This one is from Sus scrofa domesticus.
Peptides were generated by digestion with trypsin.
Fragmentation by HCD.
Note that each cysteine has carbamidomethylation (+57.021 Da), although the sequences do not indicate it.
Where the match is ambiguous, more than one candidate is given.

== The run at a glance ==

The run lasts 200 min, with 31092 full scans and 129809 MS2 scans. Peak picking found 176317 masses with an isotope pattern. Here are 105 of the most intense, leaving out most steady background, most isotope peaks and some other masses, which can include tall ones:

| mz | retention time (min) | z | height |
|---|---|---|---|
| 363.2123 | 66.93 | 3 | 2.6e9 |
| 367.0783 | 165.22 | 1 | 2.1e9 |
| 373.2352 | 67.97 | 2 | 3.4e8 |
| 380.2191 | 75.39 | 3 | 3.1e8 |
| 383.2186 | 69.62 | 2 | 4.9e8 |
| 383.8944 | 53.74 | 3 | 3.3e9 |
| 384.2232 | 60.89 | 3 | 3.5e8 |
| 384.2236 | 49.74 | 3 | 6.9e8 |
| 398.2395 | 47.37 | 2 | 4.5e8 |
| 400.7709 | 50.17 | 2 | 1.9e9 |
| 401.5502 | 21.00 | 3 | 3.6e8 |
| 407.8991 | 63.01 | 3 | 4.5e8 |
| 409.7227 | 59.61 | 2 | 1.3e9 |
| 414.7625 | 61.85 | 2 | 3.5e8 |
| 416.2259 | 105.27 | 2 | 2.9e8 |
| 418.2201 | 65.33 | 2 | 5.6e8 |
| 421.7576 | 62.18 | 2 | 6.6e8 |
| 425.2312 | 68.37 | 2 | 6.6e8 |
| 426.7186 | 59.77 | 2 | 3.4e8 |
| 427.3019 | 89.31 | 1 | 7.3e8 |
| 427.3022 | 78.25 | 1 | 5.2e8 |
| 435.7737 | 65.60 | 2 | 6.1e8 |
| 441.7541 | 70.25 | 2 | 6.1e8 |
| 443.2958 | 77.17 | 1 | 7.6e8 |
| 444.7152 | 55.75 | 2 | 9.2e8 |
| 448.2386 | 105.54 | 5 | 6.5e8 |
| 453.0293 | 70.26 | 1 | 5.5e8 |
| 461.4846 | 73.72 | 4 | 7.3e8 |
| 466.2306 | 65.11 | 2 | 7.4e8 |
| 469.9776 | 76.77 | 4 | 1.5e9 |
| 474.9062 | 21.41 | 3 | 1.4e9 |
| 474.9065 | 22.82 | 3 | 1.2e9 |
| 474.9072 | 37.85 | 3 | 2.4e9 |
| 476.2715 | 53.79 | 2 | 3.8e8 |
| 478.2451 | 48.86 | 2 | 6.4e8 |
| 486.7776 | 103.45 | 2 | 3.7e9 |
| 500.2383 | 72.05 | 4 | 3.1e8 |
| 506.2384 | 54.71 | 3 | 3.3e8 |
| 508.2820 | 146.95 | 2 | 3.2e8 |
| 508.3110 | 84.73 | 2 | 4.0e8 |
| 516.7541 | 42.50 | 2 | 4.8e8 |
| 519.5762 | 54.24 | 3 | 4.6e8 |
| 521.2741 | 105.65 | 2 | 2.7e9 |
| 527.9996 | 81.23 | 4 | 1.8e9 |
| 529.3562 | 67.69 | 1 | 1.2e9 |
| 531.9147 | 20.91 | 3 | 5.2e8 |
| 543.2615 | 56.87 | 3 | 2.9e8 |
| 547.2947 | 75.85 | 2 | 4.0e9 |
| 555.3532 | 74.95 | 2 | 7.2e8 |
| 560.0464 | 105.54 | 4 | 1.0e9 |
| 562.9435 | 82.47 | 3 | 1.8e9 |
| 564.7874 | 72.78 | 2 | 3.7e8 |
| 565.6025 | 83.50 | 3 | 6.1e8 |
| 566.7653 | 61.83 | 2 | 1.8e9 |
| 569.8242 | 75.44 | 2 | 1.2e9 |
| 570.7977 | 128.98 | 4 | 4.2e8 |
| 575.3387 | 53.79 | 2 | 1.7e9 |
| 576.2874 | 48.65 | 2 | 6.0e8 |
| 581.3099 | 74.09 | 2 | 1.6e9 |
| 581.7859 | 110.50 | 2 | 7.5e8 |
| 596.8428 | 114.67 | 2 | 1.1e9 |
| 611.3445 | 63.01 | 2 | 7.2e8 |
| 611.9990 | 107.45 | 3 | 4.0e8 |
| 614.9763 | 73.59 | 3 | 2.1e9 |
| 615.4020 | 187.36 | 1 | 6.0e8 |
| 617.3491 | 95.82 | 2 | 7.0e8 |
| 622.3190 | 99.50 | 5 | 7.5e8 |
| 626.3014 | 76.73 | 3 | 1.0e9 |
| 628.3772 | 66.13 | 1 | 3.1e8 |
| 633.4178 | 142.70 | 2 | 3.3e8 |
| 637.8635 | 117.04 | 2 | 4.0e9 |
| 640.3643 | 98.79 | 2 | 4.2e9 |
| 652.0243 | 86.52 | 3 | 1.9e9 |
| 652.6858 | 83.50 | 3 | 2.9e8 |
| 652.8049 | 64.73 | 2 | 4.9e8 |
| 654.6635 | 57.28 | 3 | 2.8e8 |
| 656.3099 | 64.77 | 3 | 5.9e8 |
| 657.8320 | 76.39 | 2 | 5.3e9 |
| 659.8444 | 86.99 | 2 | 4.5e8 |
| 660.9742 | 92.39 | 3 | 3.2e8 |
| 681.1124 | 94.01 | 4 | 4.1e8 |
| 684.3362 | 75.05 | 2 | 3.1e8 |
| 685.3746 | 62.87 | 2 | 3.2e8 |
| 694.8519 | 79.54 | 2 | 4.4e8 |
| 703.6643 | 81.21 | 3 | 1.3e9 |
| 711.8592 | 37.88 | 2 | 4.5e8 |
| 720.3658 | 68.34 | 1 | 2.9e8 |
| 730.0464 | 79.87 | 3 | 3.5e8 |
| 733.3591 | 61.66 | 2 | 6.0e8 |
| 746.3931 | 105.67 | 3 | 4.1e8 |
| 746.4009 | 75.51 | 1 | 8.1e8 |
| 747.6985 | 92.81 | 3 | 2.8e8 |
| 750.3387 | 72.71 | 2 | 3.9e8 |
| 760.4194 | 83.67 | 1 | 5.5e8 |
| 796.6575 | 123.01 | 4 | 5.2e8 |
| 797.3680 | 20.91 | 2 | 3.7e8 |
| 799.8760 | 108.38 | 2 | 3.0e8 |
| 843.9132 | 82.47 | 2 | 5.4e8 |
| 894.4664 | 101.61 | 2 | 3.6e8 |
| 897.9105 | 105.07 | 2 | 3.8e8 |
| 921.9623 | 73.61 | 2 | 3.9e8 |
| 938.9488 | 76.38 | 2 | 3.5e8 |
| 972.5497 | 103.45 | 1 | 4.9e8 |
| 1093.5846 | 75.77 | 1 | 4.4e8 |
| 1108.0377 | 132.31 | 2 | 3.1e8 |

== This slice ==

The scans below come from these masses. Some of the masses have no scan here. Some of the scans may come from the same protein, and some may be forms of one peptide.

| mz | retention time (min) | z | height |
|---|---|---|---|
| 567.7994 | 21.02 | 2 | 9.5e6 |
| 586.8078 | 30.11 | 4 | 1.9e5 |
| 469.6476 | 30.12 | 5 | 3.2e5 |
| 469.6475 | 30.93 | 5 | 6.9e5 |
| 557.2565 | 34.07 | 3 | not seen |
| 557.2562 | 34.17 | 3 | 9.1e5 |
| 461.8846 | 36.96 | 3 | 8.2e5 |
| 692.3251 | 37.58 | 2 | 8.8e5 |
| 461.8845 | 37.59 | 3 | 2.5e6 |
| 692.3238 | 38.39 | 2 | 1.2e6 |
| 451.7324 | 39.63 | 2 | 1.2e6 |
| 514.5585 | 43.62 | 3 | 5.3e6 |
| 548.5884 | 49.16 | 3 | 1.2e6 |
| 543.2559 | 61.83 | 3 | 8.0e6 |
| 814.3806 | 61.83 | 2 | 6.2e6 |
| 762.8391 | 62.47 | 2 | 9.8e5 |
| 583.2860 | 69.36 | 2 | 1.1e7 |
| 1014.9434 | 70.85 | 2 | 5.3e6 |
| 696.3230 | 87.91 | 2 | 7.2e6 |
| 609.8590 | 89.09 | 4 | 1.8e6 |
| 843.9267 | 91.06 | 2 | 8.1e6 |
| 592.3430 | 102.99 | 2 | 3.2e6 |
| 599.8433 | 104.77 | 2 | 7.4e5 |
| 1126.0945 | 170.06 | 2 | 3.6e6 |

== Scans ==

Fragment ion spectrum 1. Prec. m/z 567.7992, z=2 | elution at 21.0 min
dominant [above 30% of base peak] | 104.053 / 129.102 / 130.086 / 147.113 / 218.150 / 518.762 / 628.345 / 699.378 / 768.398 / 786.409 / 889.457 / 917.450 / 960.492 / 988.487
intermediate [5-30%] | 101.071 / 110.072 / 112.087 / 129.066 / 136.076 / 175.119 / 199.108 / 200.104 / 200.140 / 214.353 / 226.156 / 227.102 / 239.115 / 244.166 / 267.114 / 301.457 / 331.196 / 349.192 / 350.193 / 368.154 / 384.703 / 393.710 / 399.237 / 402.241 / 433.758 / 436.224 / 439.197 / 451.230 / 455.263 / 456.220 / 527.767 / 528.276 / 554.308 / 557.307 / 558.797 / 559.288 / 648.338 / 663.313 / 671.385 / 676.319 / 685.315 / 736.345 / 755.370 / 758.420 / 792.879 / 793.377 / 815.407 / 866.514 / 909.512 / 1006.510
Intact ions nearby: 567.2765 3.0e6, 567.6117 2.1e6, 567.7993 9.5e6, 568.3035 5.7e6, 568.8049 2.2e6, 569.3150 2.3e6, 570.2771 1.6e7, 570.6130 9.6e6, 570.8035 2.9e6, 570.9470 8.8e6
Interpretation: RLESAAASMAK (confident, 99%)
Source protein: Long-chain specific acyl-CoA dehydrogenase, mitochondrial (ACADL, P79274)
Assigned peaks: {"Imm-M": 104.053, "Imm-R-NH3": 112.087, "y1-H2O": 129.102, "y1-NH3": 130.086, "y1": 147.113, "y2-H2O": 200.140, "y2": 218.150, "y3": 349.192, "b7++": 350.193, "b8-H2O++": 384.703, "b8++": 393.710, "b3": 399.237, "y4": 436.224, "b5": 557.307, "parent-H2O++": 558.797, "parent-NH3++": 559.288, "b6": 628.345, "a7": 671.385, "b7": 699.378, "a8": 758.420, "b8-H2O": 768.398, "b8": 786.409, "a9": 889.457, "b9": 917.450, "y10-H2O": 960.492, "b10": 988.487}

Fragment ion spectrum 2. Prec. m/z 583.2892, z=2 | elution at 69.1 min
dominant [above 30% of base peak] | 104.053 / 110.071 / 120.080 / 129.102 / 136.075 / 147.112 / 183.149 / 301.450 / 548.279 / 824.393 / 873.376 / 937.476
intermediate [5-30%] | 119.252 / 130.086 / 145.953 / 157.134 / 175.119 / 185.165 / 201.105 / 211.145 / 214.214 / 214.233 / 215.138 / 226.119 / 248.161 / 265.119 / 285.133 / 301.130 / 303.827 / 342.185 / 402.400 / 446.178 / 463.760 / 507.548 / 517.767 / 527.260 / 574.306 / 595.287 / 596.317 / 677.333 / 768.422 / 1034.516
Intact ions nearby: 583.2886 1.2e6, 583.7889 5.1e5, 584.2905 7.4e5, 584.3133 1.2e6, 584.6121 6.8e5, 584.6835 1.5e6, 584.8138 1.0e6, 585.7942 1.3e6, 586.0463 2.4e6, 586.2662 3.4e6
Interpretation: MPLFEHYTK (confident, 99%)
Source protein: Cytosol aminopeptidase (LAP3, P28839)
Assigned peaks: {"Imm-M": 104.053, "Imm-H": 110.071, "Imm-F": 120.080, "y1-H2O": 129.102, "y1-NH3": 130.086, "Imm-Y": 136.075, "y1": 147.112, "int PL-CO": 183.149, "a2": 201.105, "int PL": 211.145, "y2": 248.161, "int YT": 265.119, "int HY": 301.130, "b3": 342.185, "y8++": 517.767, "int LFEH": 527.260, "y4": 548.279, "y5": 677.333, "y6": 824.393, "y7": 937.476, "y8": 1034.516}

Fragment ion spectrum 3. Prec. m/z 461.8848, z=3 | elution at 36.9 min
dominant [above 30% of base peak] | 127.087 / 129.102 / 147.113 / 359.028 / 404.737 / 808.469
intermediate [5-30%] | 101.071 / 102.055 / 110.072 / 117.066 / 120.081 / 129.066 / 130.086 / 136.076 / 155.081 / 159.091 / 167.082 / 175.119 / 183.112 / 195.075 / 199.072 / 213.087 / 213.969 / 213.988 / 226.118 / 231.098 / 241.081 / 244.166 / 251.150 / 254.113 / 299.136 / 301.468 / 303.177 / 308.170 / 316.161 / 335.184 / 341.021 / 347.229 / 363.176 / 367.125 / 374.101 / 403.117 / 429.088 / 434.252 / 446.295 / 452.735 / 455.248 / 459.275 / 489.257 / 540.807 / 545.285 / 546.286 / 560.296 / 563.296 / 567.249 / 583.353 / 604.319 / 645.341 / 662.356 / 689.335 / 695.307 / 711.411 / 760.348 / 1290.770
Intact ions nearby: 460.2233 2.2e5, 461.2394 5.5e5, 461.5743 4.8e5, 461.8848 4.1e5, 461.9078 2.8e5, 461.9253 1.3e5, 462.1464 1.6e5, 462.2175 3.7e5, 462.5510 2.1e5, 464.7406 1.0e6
Interpretation: LHGSGDQEAWQR (confident, 99%)
Source protein: Cytosol aminopeptidase (LAP3, P28839)
Assigned peaks: {"Imm-Q": 101.071, "Imm-E": 102.055, "Imm-H": 110.072, "Imm-W": 159.091, "y1": 175.119, "b2": 251.150, "y2": 303.177, "b3": 308.170, "y3": 489.257, "y4": 560.296, "b6": 567.249, "y5": 689.335, "b7": 695.307}

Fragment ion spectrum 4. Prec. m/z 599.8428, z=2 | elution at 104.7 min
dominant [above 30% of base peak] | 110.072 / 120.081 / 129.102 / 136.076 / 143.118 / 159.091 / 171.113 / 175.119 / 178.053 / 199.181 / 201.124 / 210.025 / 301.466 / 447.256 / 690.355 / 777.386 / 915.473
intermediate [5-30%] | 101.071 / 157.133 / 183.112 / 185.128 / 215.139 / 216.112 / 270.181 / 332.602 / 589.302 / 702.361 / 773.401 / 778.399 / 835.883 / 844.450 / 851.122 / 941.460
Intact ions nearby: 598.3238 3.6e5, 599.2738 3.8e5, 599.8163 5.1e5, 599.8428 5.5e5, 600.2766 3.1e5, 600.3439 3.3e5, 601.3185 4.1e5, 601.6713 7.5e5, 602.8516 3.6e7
Interpretation: AVLAAAILDADR (confident, 99%)
Source protein: Serine/threonine-protein kinase MRCK beta (CDC42BPB, A0A480JSC9)
Assigned peaks: {"a2": 143.118, "b2": 171.113, "y1": 175.119, "y5": 589.302, "y7": 773.401, "y8": 844.450, "y9": 915.473}

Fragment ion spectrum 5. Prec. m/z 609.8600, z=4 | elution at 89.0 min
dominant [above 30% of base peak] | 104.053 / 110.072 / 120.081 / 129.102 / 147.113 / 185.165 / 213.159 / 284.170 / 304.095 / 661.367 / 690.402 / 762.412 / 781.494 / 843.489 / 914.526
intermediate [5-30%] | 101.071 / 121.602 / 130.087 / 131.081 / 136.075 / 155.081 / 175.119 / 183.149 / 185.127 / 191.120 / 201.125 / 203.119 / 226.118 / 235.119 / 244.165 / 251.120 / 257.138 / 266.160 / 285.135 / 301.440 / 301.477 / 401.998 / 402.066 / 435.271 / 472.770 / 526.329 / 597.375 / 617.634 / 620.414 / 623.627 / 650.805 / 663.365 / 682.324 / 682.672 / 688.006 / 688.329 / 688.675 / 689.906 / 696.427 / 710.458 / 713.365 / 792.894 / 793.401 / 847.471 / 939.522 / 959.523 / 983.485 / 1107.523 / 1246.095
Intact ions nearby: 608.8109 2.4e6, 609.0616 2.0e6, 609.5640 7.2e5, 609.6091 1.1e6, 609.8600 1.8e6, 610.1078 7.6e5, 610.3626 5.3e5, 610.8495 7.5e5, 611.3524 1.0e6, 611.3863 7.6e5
Interpretation: APQRPPTVPLPSTQALALAGPKPK as its M+1 isotope (fairly confident, 90%)
Source protein: Serine/threonine-protein kinase MRCK beta (CDC42BPB, A0A480JSC9)
Assigned peaks: {"Imm-Q": 101.071, "y1-H2O": 129.102, "y1-NH3": 130.087, "y1": 147.113, "y2": 244.165, "b9++": 472.770, "y5": 526.329, "y6": 597.375, "b13-NH3++": 663.365, "y14++": 689.906, "y14++ M+1": 690.402, "y7": 710.458, "b15-H2O++": 762.412, "y8": 781.494, "b8": 847.471}

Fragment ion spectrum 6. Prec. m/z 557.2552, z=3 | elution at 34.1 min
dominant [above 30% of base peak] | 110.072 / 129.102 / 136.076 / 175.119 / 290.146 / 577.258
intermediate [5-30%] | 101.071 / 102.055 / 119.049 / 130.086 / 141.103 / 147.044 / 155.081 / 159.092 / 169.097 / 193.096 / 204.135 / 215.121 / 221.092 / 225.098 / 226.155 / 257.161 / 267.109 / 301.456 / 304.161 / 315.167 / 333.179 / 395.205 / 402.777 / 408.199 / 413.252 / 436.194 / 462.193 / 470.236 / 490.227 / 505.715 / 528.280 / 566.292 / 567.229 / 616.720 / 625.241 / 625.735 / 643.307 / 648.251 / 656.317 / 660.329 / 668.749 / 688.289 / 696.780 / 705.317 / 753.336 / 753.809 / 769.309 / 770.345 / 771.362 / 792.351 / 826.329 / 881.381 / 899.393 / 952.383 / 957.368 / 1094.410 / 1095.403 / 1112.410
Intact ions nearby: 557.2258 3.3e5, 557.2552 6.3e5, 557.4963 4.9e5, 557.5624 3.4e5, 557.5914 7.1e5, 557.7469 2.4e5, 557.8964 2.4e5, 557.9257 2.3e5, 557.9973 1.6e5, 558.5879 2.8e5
Interpretation: KGAGVDDQENWHEGK (confident, 99%)
Source protein: Cytosol aminopeptidase (LAP3, P28839)
Assigned peaks: {"Imm-Q": 101.071, "Imm-E": 102.055, "Imm-H": 110.072, "y1-H2O": 129.102, "y1-NH3": 130.086, "Imm-W": 159.092, "b2-NH3": 169.097, "y2": 204.135, "b3": 257.161, "y3-H2O": 315.167, "y3": 333.179, "b5": 413.252, "y4": 470.236, "y8-NH3++": 505.715, "b6": 528.280, "int ENWH": 567.229, "b7": 643.307, "y5": 656.317, "y6-NH3": 753.336, "b14-NH3++": 753.809, "b8": 771.362, "y7-H2O": 881.381, "y7": 899.393}
Probably mixed in: YGLSHCCSQSGEER (3+, m/z 557.22): y1 175.119, b2 221.092, y2 304.161, y4 490.227, y5 577.258, y6 705.317, y7 792.351, y8 952.383, y9 1112.410

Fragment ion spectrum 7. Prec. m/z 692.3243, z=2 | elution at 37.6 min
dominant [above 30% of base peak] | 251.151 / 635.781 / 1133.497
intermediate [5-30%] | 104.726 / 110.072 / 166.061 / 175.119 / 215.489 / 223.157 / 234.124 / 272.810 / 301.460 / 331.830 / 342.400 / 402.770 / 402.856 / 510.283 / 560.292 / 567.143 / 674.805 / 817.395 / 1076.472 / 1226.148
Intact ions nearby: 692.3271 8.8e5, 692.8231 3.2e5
The same neutral mass as scan 3, at another charge. Shared peaks include that scan's b2, y1 and y4.
Interpretation: LHGSGDQEAWQR (confident, 99%)
Source protein: Cytosol aminopeptidase (LAP3, P28839)
Assigned peaks: {"Imm-H": 110.072, "y1": 175.119, "a2": 223.157, "b2": 251.151, "y4": 560.292, "y11++": 635.781, "y6": 817.395, "y9": 1076.472, "y10": 1133.497}

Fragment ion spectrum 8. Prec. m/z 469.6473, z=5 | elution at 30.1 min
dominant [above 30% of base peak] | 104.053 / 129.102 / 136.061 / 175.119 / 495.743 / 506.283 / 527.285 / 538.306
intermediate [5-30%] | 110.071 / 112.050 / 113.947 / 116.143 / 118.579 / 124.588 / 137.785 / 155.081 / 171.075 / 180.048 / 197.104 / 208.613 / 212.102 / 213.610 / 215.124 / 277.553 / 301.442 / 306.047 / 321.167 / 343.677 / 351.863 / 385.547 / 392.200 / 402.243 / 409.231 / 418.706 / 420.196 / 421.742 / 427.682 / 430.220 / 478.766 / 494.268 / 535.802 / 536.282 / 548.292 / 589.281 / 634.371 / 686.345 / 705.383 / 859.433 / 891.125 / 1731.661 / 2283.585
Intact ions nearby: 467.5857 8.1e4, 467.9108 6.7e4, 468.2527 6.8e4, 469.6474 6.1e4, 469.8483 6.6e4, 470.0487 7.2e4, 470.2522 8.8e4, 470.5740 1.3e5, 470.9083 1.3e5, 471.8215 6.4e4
Interpretation: MPGGPKPGGGPGLSTPGGHAKPPHR (fairly confident, 90%)
Source protein: Splicing factor proline and glutamine rich (SFPQ, A0A8D0WDP3)
Assigned peaks: {"Imm-M": 104.053, "Imm-H": 110.071, "int PG": 155.081, "y1": 175.119, "int PGG": 212.102, "y10+++": 351.863, "y11+++": 385.547, "y3-NH3": 392.200, "y3": 409.231, "b10++": 418.706, "int PGGHA": 420.196, "y7++": 421.742, "y9++": 478.766, "int PKPGGG": 494.268, "b12++": 495.743, "y4": 506.283, "y10++": 527.285, "int PGGHAK": 548.292, "y5": 634.371, "b16-NH3++": 686.345}

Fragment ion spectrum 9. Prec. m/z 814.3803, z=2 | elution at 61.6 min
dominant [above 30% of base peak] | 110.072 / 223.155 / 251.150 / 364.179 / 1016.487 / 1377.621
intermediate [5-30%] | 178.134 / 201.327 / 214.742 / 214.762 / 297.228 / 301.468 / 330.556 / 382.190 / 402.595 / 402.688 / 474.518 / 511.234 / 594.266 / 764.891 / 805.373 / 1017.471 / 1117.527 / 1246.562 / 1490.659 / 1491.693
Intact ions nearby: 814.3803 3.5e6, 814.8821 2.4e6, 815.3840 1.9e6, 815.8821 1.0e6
Interpretation: HLMETPANEMTPTR (fairly confident, 90%)
Source protein: Cytosol aminopeptidase (LAP3, P28839)
Assigned peaks: {"Imm-H": 110.072, "a2": 223.155, "b2": 251.150, "b3-H2O": 364.179, "b3": 382.190, "b4": 511.234, "b5-H2O": 594.266, "parent-H2O++": 805.373, "y9": 1016.487, "y10": 1117.527, "y11": 1246.562, "y12": 1377.621}

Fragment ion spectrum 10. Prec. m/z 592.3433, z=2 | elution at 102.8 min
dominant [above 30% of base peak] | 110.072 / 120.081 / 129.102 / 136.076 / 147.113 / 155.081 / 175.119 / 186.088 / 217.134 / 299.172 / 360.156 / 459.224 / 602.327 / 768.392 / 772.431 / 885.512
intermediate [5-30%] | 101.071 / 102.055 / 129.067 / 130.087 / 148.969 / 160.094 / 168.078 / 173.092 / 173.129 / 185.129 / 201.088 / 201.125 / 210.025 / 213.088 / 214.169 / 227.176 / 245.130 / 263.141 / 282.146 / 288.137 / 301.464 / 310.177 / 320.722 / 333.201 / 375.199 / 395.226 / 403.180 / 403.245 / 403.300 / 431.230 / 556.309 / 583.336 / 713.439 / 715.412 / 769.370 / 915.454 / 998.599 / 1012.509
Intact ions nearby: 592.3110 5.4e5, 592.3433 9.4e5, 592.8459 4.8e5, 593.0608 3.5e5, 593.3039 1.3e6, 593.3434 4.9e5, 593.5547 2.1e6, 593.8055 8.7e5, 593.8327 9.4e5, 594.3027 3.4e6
Interpretation: QGLLGINIAER (confident, 99%)
Source protein: Long-chain specific acyl-CoA dehydrogenase, mitochondrial (ACADL, P79274)
Assigned peaks: {"a1": 101.071, "Imm-E": 102.055, "b2-H2O": 168.078, "y1": 175.119, "b2": 186.088, "b3-NH3": 282.146, "b3": 299.172, "y3": 375.199, "b4-NH3": 395.226, "parent-H2O++": 583.336, "y5": 602.327, "y6": 715.412, "y7": 772.431, "y8": 885.512, "y9": 998.599}

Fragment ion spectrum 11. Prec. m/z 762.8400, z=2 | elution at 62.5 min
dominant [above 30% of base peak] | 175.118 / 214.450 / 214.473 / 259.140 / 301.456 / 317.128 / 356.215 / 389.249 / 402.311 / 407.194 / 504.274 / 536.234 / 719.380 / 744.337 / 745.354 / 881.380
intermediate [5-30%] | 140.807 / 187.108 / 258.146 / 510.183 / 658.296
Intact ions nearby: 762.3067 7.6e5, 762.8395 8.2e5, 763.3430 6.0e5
Interpretation: no reliable match

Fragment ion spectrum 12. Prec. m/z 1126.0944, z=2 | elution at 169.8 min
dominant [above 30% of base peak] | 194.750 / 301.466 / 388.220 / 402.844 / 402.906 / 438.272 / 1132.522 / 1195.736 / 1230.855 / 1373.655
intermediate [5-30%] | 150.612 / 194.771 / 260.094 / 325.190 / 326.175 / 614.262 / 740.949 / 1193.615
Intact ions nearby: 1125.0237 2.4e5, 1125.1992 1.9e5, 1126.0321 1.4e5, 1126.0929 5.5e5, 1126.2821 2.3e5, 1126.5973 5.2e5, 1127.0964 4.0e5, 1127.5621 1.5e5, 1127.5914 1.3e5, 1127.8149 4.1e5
Interpretation: LDLPINLVGLAPLCENMPSGK (tentative, 60%)
Source protein: Cytosol aminopeptidase (LAP3, P28839), if the peptide is right
Assigned peaks: {"int PIN": 325.190, "y4": 388.220, "int LPIN": 438.272, "int PLCEN": 614.262, "y10": 1132.522, "y13": 1373.655}

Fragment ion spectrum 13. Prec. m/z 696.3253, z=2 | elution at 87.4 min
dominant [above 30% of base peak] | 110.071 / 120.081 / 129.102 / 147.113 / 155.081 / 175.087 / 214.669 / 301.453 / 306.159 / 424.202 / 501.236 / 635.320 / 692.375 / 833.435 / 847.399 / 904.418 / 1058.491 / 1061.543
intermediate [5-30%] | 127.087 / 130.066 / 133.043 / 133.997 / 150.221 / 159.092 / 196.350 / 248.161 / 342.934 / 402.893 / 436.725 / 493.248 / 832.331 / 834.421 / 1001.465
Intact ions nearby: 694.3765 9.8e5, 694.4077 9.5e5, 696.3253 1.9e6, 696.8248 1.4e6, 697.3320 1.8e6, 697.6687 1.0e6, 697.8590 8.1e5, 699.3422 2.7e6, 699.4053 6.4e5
Interpretation: FWGPGPDAANMTK (confident, 99%)
Source protein: Cytosol aminopeptidase (LAP3, P28839)
Assigned peaks: {"Imm-F": 120.081, "int GP-CO": 127.087, "y1-H2O": 129.102, "y1": 147.113, "int GP": 155.081, "Imm-W": 159.092, "y2": 248.161, "a2": 306.159, "y8++": 424.202, "y4": 493.248, "y10++": 501.236, "y6": 635.320, "y8": 847.399, "y9": 904.418, "y10": 1001.465, "y11": 1058.491}

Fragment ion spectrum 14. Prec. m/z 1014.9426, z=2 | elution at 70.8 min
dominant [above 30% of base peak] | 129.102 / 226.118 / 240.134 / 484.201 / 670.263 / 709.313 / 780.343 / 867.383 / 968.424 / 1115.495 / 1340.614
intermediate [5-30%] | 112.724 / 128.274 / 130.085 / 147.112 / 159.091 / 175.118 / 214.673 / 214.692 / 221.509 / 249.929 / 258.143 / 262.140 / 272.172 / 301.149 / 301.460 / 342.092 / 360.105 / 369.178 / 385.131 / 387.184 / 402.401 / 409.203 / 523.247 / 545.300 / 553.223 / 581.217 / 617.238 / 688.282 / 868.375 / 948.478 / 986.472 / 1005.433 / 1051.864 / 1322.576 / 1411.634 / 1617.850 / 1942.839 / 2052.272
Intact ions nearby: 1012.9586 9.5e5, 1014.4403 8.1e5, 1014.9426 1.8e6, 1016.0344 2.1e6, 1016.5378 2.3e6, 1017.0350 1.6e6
Interpretation: EKEDDAPQFTSAGENFDK as its M+1 isotope (confident, 99%)
Source protein: Cytosol aminopeptidase (LAP3, P28839)
Assigned peaks: {"y1-H2O": 129.102, "y1-NH3": 130.085, "y1": 147.112, "int PQ": 226.118, "b2-H2O": 240.134, "b2": 258.143, "y2": 262.140, "int EDD-H2O": 342.092, "int EDD": 360.105, "b3-H2O": 369.178, "b3": 387.184, "y3": 409.203, "b4-H2O": 484.201, "y4": 523.247, "b5": 617.238, "b6-H2O": 670.263, "b6": 688.282, "y6": 709.313, "y7": 780.343, "y8": 867.383, "y9": 968.424, "parent-H2O++": 1005.433, "y10": 1115.495, "y12-H2O": 1322.576, "y12": 1340.614, "y13": 1411.634}

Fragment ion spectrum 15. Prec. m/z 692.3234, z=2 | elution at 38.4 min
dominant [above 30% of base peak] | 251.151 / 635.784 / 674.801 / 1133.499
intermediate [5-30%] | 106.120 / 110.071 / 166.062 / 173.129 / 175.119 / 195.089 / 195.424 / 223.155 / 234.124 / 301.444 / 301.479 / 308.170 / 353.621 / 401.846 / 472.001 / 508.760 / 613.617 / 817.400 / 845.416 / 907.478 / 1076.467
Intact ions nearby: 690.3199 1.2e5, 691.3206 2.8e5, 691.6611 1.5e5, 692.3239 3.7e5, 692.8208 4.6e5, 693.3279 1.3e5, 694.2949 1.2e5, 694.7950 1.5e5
Same neutral mass as scan 3, in a different charge state, but 2 min later. Shared peaks include that scan's b2, b3 and y1.
Interpretation: LHGSGDQEAWQR (fairly confident, 90%)
Source protein: Cytosol aminopeptidase (LAP3, P28839)
Assigned peaks: {"Imm-H": 110.071, "y1": 175.119, "int HG": 195.089, "a2": 223.155, "b2": 251.151, "b3": 308.170, "y11++": 635.784, "y6": 817.400, "y9": 1076.467, "y10": 1133.499}

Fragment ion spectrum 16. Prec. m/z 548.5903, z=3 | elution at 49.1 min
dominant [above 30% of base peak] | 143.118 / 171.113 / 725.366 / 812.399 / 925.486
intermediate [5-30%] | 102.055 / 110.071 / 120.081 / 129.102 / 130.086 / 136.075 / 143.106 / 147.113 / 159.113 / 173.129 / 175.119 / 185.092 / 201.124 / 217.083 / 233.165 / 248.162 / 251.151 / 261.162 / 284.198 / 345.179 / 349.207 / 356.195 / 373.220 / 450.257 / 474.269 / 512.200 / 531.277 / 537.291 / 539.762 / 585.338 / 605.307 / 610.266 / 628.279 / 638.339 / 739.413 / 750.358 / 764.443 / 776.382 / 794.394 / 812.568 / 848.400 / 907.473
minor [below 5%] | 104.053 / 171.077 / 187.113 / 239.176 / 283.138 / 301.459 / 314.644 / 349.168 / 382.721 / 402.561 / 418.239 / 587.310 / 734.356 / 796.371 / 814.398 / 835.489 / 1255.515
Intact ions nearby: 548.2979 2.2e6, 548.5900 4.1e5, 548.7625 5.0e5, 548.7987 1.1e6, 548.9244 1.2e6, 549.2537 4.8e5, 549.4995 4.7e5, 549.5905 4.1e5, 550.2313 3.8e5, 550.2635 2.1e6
Interpretation: HLM[+15.9949]ETPANEMTPTR (confident, 99%)
Source protein: Cytosol aminopeptidase (LAP3, P28839)
Assigned peaks: {"Imm-E": 102.055, "Imm-M": 104.053, "Imm-H": 110.071, "y1": 175.119, "y3++": 187.113, "b2": 251.151, "b5++": 314.644, "y3-NH3": 356.195, "y3": 373.220, "y4": 474.269, "y5": 605.307, "b5-H2O": 610.266, "b5": 628.279, "y6": 734.356, "b7": 796.371, "y7": 848.400}

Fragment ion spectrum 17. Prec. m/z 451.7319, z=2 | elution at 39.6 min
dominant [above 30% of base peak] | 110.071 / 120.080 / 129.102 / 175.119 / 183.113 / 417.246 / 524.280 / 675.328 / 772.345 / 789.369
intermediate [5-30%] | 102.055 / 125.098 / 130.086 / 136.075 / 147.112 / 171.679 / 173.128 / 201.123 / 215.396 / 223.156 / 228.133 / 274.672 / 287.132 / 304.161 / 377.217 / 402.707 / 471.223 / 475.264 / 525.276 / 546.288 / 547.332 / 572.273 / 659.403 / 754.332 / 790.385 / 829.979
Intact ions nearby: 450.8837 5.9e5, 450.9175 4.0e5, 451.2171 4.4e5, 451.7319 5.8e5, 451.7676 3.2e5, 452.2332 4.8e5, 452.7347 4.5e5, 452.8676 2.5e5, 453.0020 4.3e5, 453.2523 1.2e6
Interpretation: LNEEIER (leaning, 80%); alternatively INEEIER (doubtful, 15%)
Source protein: Serine/threonine-protein kinase MRCK beta (CDC42BPB, A0A480JSC9)
Assigned peaks, assuming the first: {"Imm-E": 102.055, "y1": 175.119, "b2": 228.133, "y2-NH3": 287.132, "y2": 304.161, "y3": 417.246, "y4": 546.288, "y5": 675.328, "y6-NH3": 772.345, "y6": 789.369}

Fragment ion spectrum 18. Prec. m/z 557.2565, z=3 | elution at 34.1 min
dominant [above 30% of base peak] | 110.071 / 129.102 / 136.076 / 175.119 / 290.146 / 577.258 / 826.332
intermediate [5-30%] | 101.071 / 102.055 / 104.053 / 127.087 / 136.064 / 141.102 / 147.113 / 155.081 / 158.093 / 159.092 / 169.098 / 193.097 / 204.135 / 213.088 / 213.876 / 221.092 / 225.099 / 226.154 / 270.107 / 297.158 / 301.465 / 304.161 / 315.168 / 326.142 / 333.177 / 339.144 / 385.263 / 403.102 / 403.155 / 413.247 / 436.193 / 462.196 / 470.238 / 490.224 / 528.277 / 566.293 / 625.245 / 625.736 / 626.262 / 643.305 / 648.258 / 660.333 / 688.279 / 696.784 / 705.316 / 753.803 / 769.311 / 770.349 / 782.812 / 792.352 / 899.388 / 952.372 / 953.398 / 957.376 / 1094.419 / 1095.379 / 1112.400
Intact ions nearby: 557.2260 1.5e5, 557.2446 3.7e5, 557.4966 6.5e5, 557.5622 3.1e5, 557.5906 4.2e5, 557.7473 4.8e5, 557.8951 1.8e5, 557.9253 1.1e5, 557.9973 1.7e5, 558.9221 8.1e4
Same precursor as scan 6 and at about the same time. Recurring here: that scan's b5, b6, b7, y2, y3, y4 and y7.
Interpretation: KGAGVDDQENWHEGK (confident, 99%)
Source protein: Cytosol aminopeptidase (LAP3, P28839)
Assigned peaks: {"Imm-Q": 101.071, "Imm-E": 102.055, "Imm-H": 110.071, "y1-H2O": 129.102, "y1": 147.113, "Imm-W": 159.092, "b2-NH3": 169.098, "y2": 204.135, "b4-NH3": 297.158, "y3-H2O": 315.168, "y3": 333.177, "b5": 413.247, "y4": 470.238, "b6": 528.277, "b7": 643.305, "b14-NH3++": 753.803, "y6": 770.349, "y7": 899.388}
Probably mixed in: YGLSHCCSQSGEER (3+, m/z 557.22): y1 175.119, b2 221.092, y2 304.161, y4 490.224, y5 577.258, y6 705.316, y7 792.352, y8 952.372, y9 1112.400

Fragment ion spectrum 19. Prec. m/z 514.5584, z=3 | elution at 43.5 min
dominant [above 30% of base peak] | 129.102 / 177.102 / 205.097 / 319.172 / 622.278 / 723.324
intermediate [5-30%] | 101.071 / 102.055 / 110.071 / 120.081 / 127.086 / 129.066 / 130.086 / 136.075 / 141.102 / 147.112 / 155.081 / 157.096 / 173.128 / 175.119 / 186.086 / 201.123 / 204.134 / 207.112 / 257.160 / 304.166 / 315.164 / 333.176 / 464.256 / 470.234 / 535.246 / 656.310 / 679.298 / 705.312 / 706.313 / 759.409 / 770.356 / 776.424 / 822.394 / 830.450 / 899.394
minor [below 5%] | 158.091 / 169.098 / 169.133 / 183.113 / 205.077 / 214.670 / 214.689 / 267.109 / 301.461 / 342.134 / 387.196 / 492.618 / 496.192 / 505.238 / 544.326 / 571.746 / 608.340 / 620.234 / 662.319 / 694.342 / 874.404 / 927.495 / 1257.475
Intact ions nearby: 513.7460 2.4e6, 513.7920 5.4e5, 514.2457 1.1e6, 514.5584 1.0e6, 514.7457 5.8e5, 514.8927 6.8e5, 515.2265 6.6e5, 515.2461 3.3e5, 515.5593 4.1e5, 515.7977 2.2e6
Relative to scan 6, the neutral mass is about 128.09 Da lighter. The peaks in common include that scan's y2, y3, y4, y5 and y7. Shifted by that mass: that scan's b3 to 129.066 (b2 here).
Interpretation: GAGVDDQENWHEGK (confident, 99%)
Source protein: Cytosol aminopeptidase (LAP3, P28839)
Assigned peaks: {"a2": 101.071, "Imm-E": 102.055, "Imm-H": 110.071, "b2": 129.066, "y1-H2O": 129.102, "y1-NH3": 130.086, "y1": 147.112, "a3": 158.091, "b3": 186.086, "y2": 204.134, "y3-H2O": 315.164, "y3": 333.176, "y4": 470.234, "y9++": 571.746, "y5": 656.310, "y6": 770.356, "y7": 899.394}
Probably mixed in: GFVTSTDGSR (2+, m/z 513.75): y1 175.119, b2 205.097, b3 304.166, y3 319.172, y5 535.246, y6 622.278, y7 723.324, y8 822.394

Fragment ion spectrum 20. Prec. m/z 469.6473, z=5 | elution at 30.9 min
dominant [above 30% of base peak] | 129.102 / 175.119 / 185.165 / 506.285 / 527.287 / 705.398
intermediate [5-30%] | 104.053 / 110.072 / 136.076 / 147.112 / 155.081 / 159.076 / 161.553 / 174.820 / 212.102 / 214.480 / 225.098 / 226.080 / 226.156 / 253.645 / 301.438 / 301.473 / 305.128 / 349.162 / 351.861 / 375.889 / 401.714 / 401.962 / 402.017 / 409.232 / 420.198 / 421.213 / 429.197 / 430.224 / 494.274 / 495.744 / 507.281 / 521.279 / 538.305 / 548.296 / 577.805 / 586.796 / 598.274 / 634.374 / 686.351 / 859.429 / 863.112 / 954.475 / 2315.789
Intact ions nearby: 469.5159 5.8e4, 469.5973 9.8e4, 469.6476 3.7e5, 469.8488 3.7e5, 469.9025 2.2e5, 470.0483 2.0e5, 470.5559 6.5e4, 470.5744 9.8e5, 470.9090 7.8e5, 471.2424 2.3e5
The same precursor as scan 8. Recurring here: that scan's b12++, y1, y3, y4, y5, y10++ and y10+++.
Interpretation: MPGGPKPGGGPGLSTPGGHAKPPHR (fairly confident, 90%)
Source protein: Splicing factor proline and glutamine rich (SFPQ, A0A8D0WDP3)
Assigned peaks: {"Imm-M": 104.053, "Imm-H": 110.072, "int PG": 155.081, "y1": 175.119, "int PGG": 212.102, "int PK": 226.156, "y4++": 253.645, "int PGGH": 349.162, "y10+++": 351.861, "y3": 409.232, "int PGGHA": 420.198, "int PKPGGG": 494.274, "b12++": 495.744, "y4": 506.285, "y10++": 527.287, "int PGGHAK": 548.296, "y11++": 577.805, "b14-H2O++": 586.796, "y5": 634.374}

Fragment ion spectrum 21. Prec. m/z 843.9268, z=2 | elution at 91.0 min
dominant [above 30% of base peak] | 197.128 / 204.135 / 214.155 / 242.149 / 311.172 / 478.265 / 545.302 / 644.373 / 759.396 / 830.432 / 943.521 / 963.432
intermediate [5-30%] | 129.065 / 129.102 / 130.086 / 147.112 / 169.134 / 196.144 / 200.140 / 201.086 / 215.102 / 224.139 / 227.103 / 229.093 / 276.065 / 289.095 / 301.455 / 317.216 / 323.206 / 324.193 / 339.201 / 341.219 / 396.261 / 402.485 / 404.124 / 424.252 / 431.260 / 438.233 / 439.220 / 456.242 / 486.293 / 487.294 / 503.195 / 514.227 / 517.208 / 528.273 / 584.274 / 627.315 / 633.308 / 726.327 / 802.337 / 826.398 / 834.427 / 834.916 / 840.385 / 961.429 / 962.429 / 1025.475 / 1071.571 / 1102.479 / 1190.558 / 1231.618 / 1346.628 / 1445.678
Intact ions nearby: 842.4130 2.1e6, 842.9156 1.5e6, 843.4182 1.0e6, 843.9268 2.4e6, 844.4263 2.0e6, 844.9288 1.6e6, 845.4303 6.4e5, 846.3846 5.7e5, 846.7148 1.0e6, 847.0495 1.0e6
Interpretation: QIVDCQLADVNNIGK (confident, 99%)
Source protein: Cytosol aminopeptidase (LAP3, P28839)
Assigned peaks: {"y1-H2O": 129.102, "y1-NH3": 130.086, "y1": 147.112, "y2": 204.135, "a2": 214.155, "int VD": 215.102, "b2-H2O": 224.139, "int NN": 229.093, "b2": 242.149, "int DC": 276.065, "int CQ": 289.095, "y3": 317.216, "b3-H2O": 323.206, "b3-NH3": 324.193, "b3": 341.219, "int DCQ": 404.124, "y4": 431.260, "b4-H2O": 438.233, "b4-NH3": 439.220, "b4": 456.242, "int DCQL": 517.208, "y5-NH3": 528.273, "y5": 545.302, "y6": 644.373, "b6-H2O": 726.327, "y7": 759.396, "y8": 830.432, "parent-H2O++": 834.916, "b7-NH3": 840.385, "y9": 943.521, "b9-H2O": 1025.475, "y10": 1071.571, "y11": 1231.618, "y12": 1346.628, "y13": 1445.678}

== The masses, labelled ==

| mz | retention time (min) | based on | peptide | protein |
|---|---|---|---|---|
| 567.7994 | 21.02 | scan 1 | RLESAAASMAK | ACADL |
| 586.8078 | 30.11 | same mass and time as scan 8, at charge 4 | MPGGPKPGGGPGLSTPGGHAKPPHR | SFPQ |
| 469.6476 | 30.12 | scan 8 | MPGGPKPGGGPGLSTPGGHAKPPHR | SFPQ |
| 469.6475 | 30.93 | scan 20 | MPGGPKPGGGPGLSTPGGHAKPPHR | SFPQ |
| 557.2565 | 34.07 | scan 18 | KGAGVDDQENWHEGK | LAP3 |
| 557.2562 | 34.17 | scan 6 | KGAGVDDQENWHEGK | LAP3 |
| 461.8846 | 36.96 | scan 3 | LHGSGDQEAWQR | LAP3 |
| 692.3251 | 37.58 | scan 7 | LHGSGDQEAWQR | LAP3 |
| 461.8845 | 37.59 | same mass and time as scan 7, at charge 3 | LHGSGDQEAWQR | LAP3 |
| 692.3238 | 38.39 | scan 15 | LHGSGDQEAWQR | LAP3 |
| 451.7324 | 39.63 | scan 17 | LNEEIER (I or L uncertain) | CDC42BPB |
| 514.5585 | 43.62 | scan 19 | GAGVDDQENWHEGK | LAP3 |
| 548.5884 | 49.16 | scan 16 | HLM[+15.9949]ETPANEMTPTR | LAP3 |
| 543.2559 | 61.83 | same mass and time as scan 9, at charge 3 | HLMETPANEMTPTR | LAP3 |
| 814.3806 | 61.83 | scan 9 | HLMETPANEMTPTR | LAP3 |
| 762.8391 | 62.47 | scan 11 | not assigned | - |
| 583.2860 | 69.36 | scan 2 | MPLFEHYTK | LAP3 |
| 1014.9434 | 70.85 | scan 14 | EKEDDAPQFTSAGENFDK as its M+1 isotope | LAP3 |
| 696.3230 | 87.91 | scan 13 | FWGPGPDAANMTK | LAP3 |
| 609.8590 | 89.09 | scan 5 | APQRPPTVPLPSTQALALAGPKPK as its M+1 isotope | CDC42BPB |
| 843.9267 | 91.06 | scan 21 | QIVDCQLADVNNIGK | LAP3 |
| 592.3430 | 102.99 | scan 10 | QGLLGINIAER | ACADL |
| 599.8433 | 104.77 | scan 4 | AVLAAAILDADR | CDC42BPB |
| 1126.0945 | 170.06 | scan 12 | LDLPINLVGLAPLCENMPSGK (uncertain) | LAP3, if the peptide is right |

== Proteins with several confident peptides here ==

- Scans 1 and 10: 2 peptides of Long-chain specific acyl-CoA dehydrogenase, mitochondrial (ACADL, P79274). These scans cover residues 96-106 and 359-369 of its 430 residues.
- Scans 2, 3, 6, 7, 9, 13, 14, 15, 16, 18, 19 and 21: 8 peptides of Cytosol aminopeptidase (LAP3, P28839). These scans cover residues 22-34, 44-61, 104-118, 177-188, 201-214 and 432-455 of its 519 residues. Scan 12 may belong here too.
- Scans 4, 5 and 17: 3 peptides of Serine/threonine-protein kinase MRCK beta (CDC42BPB, A0A480JSC9). These scans cover residues 490-496, 1002-1025 and 1243-1254 of its 1712 residues.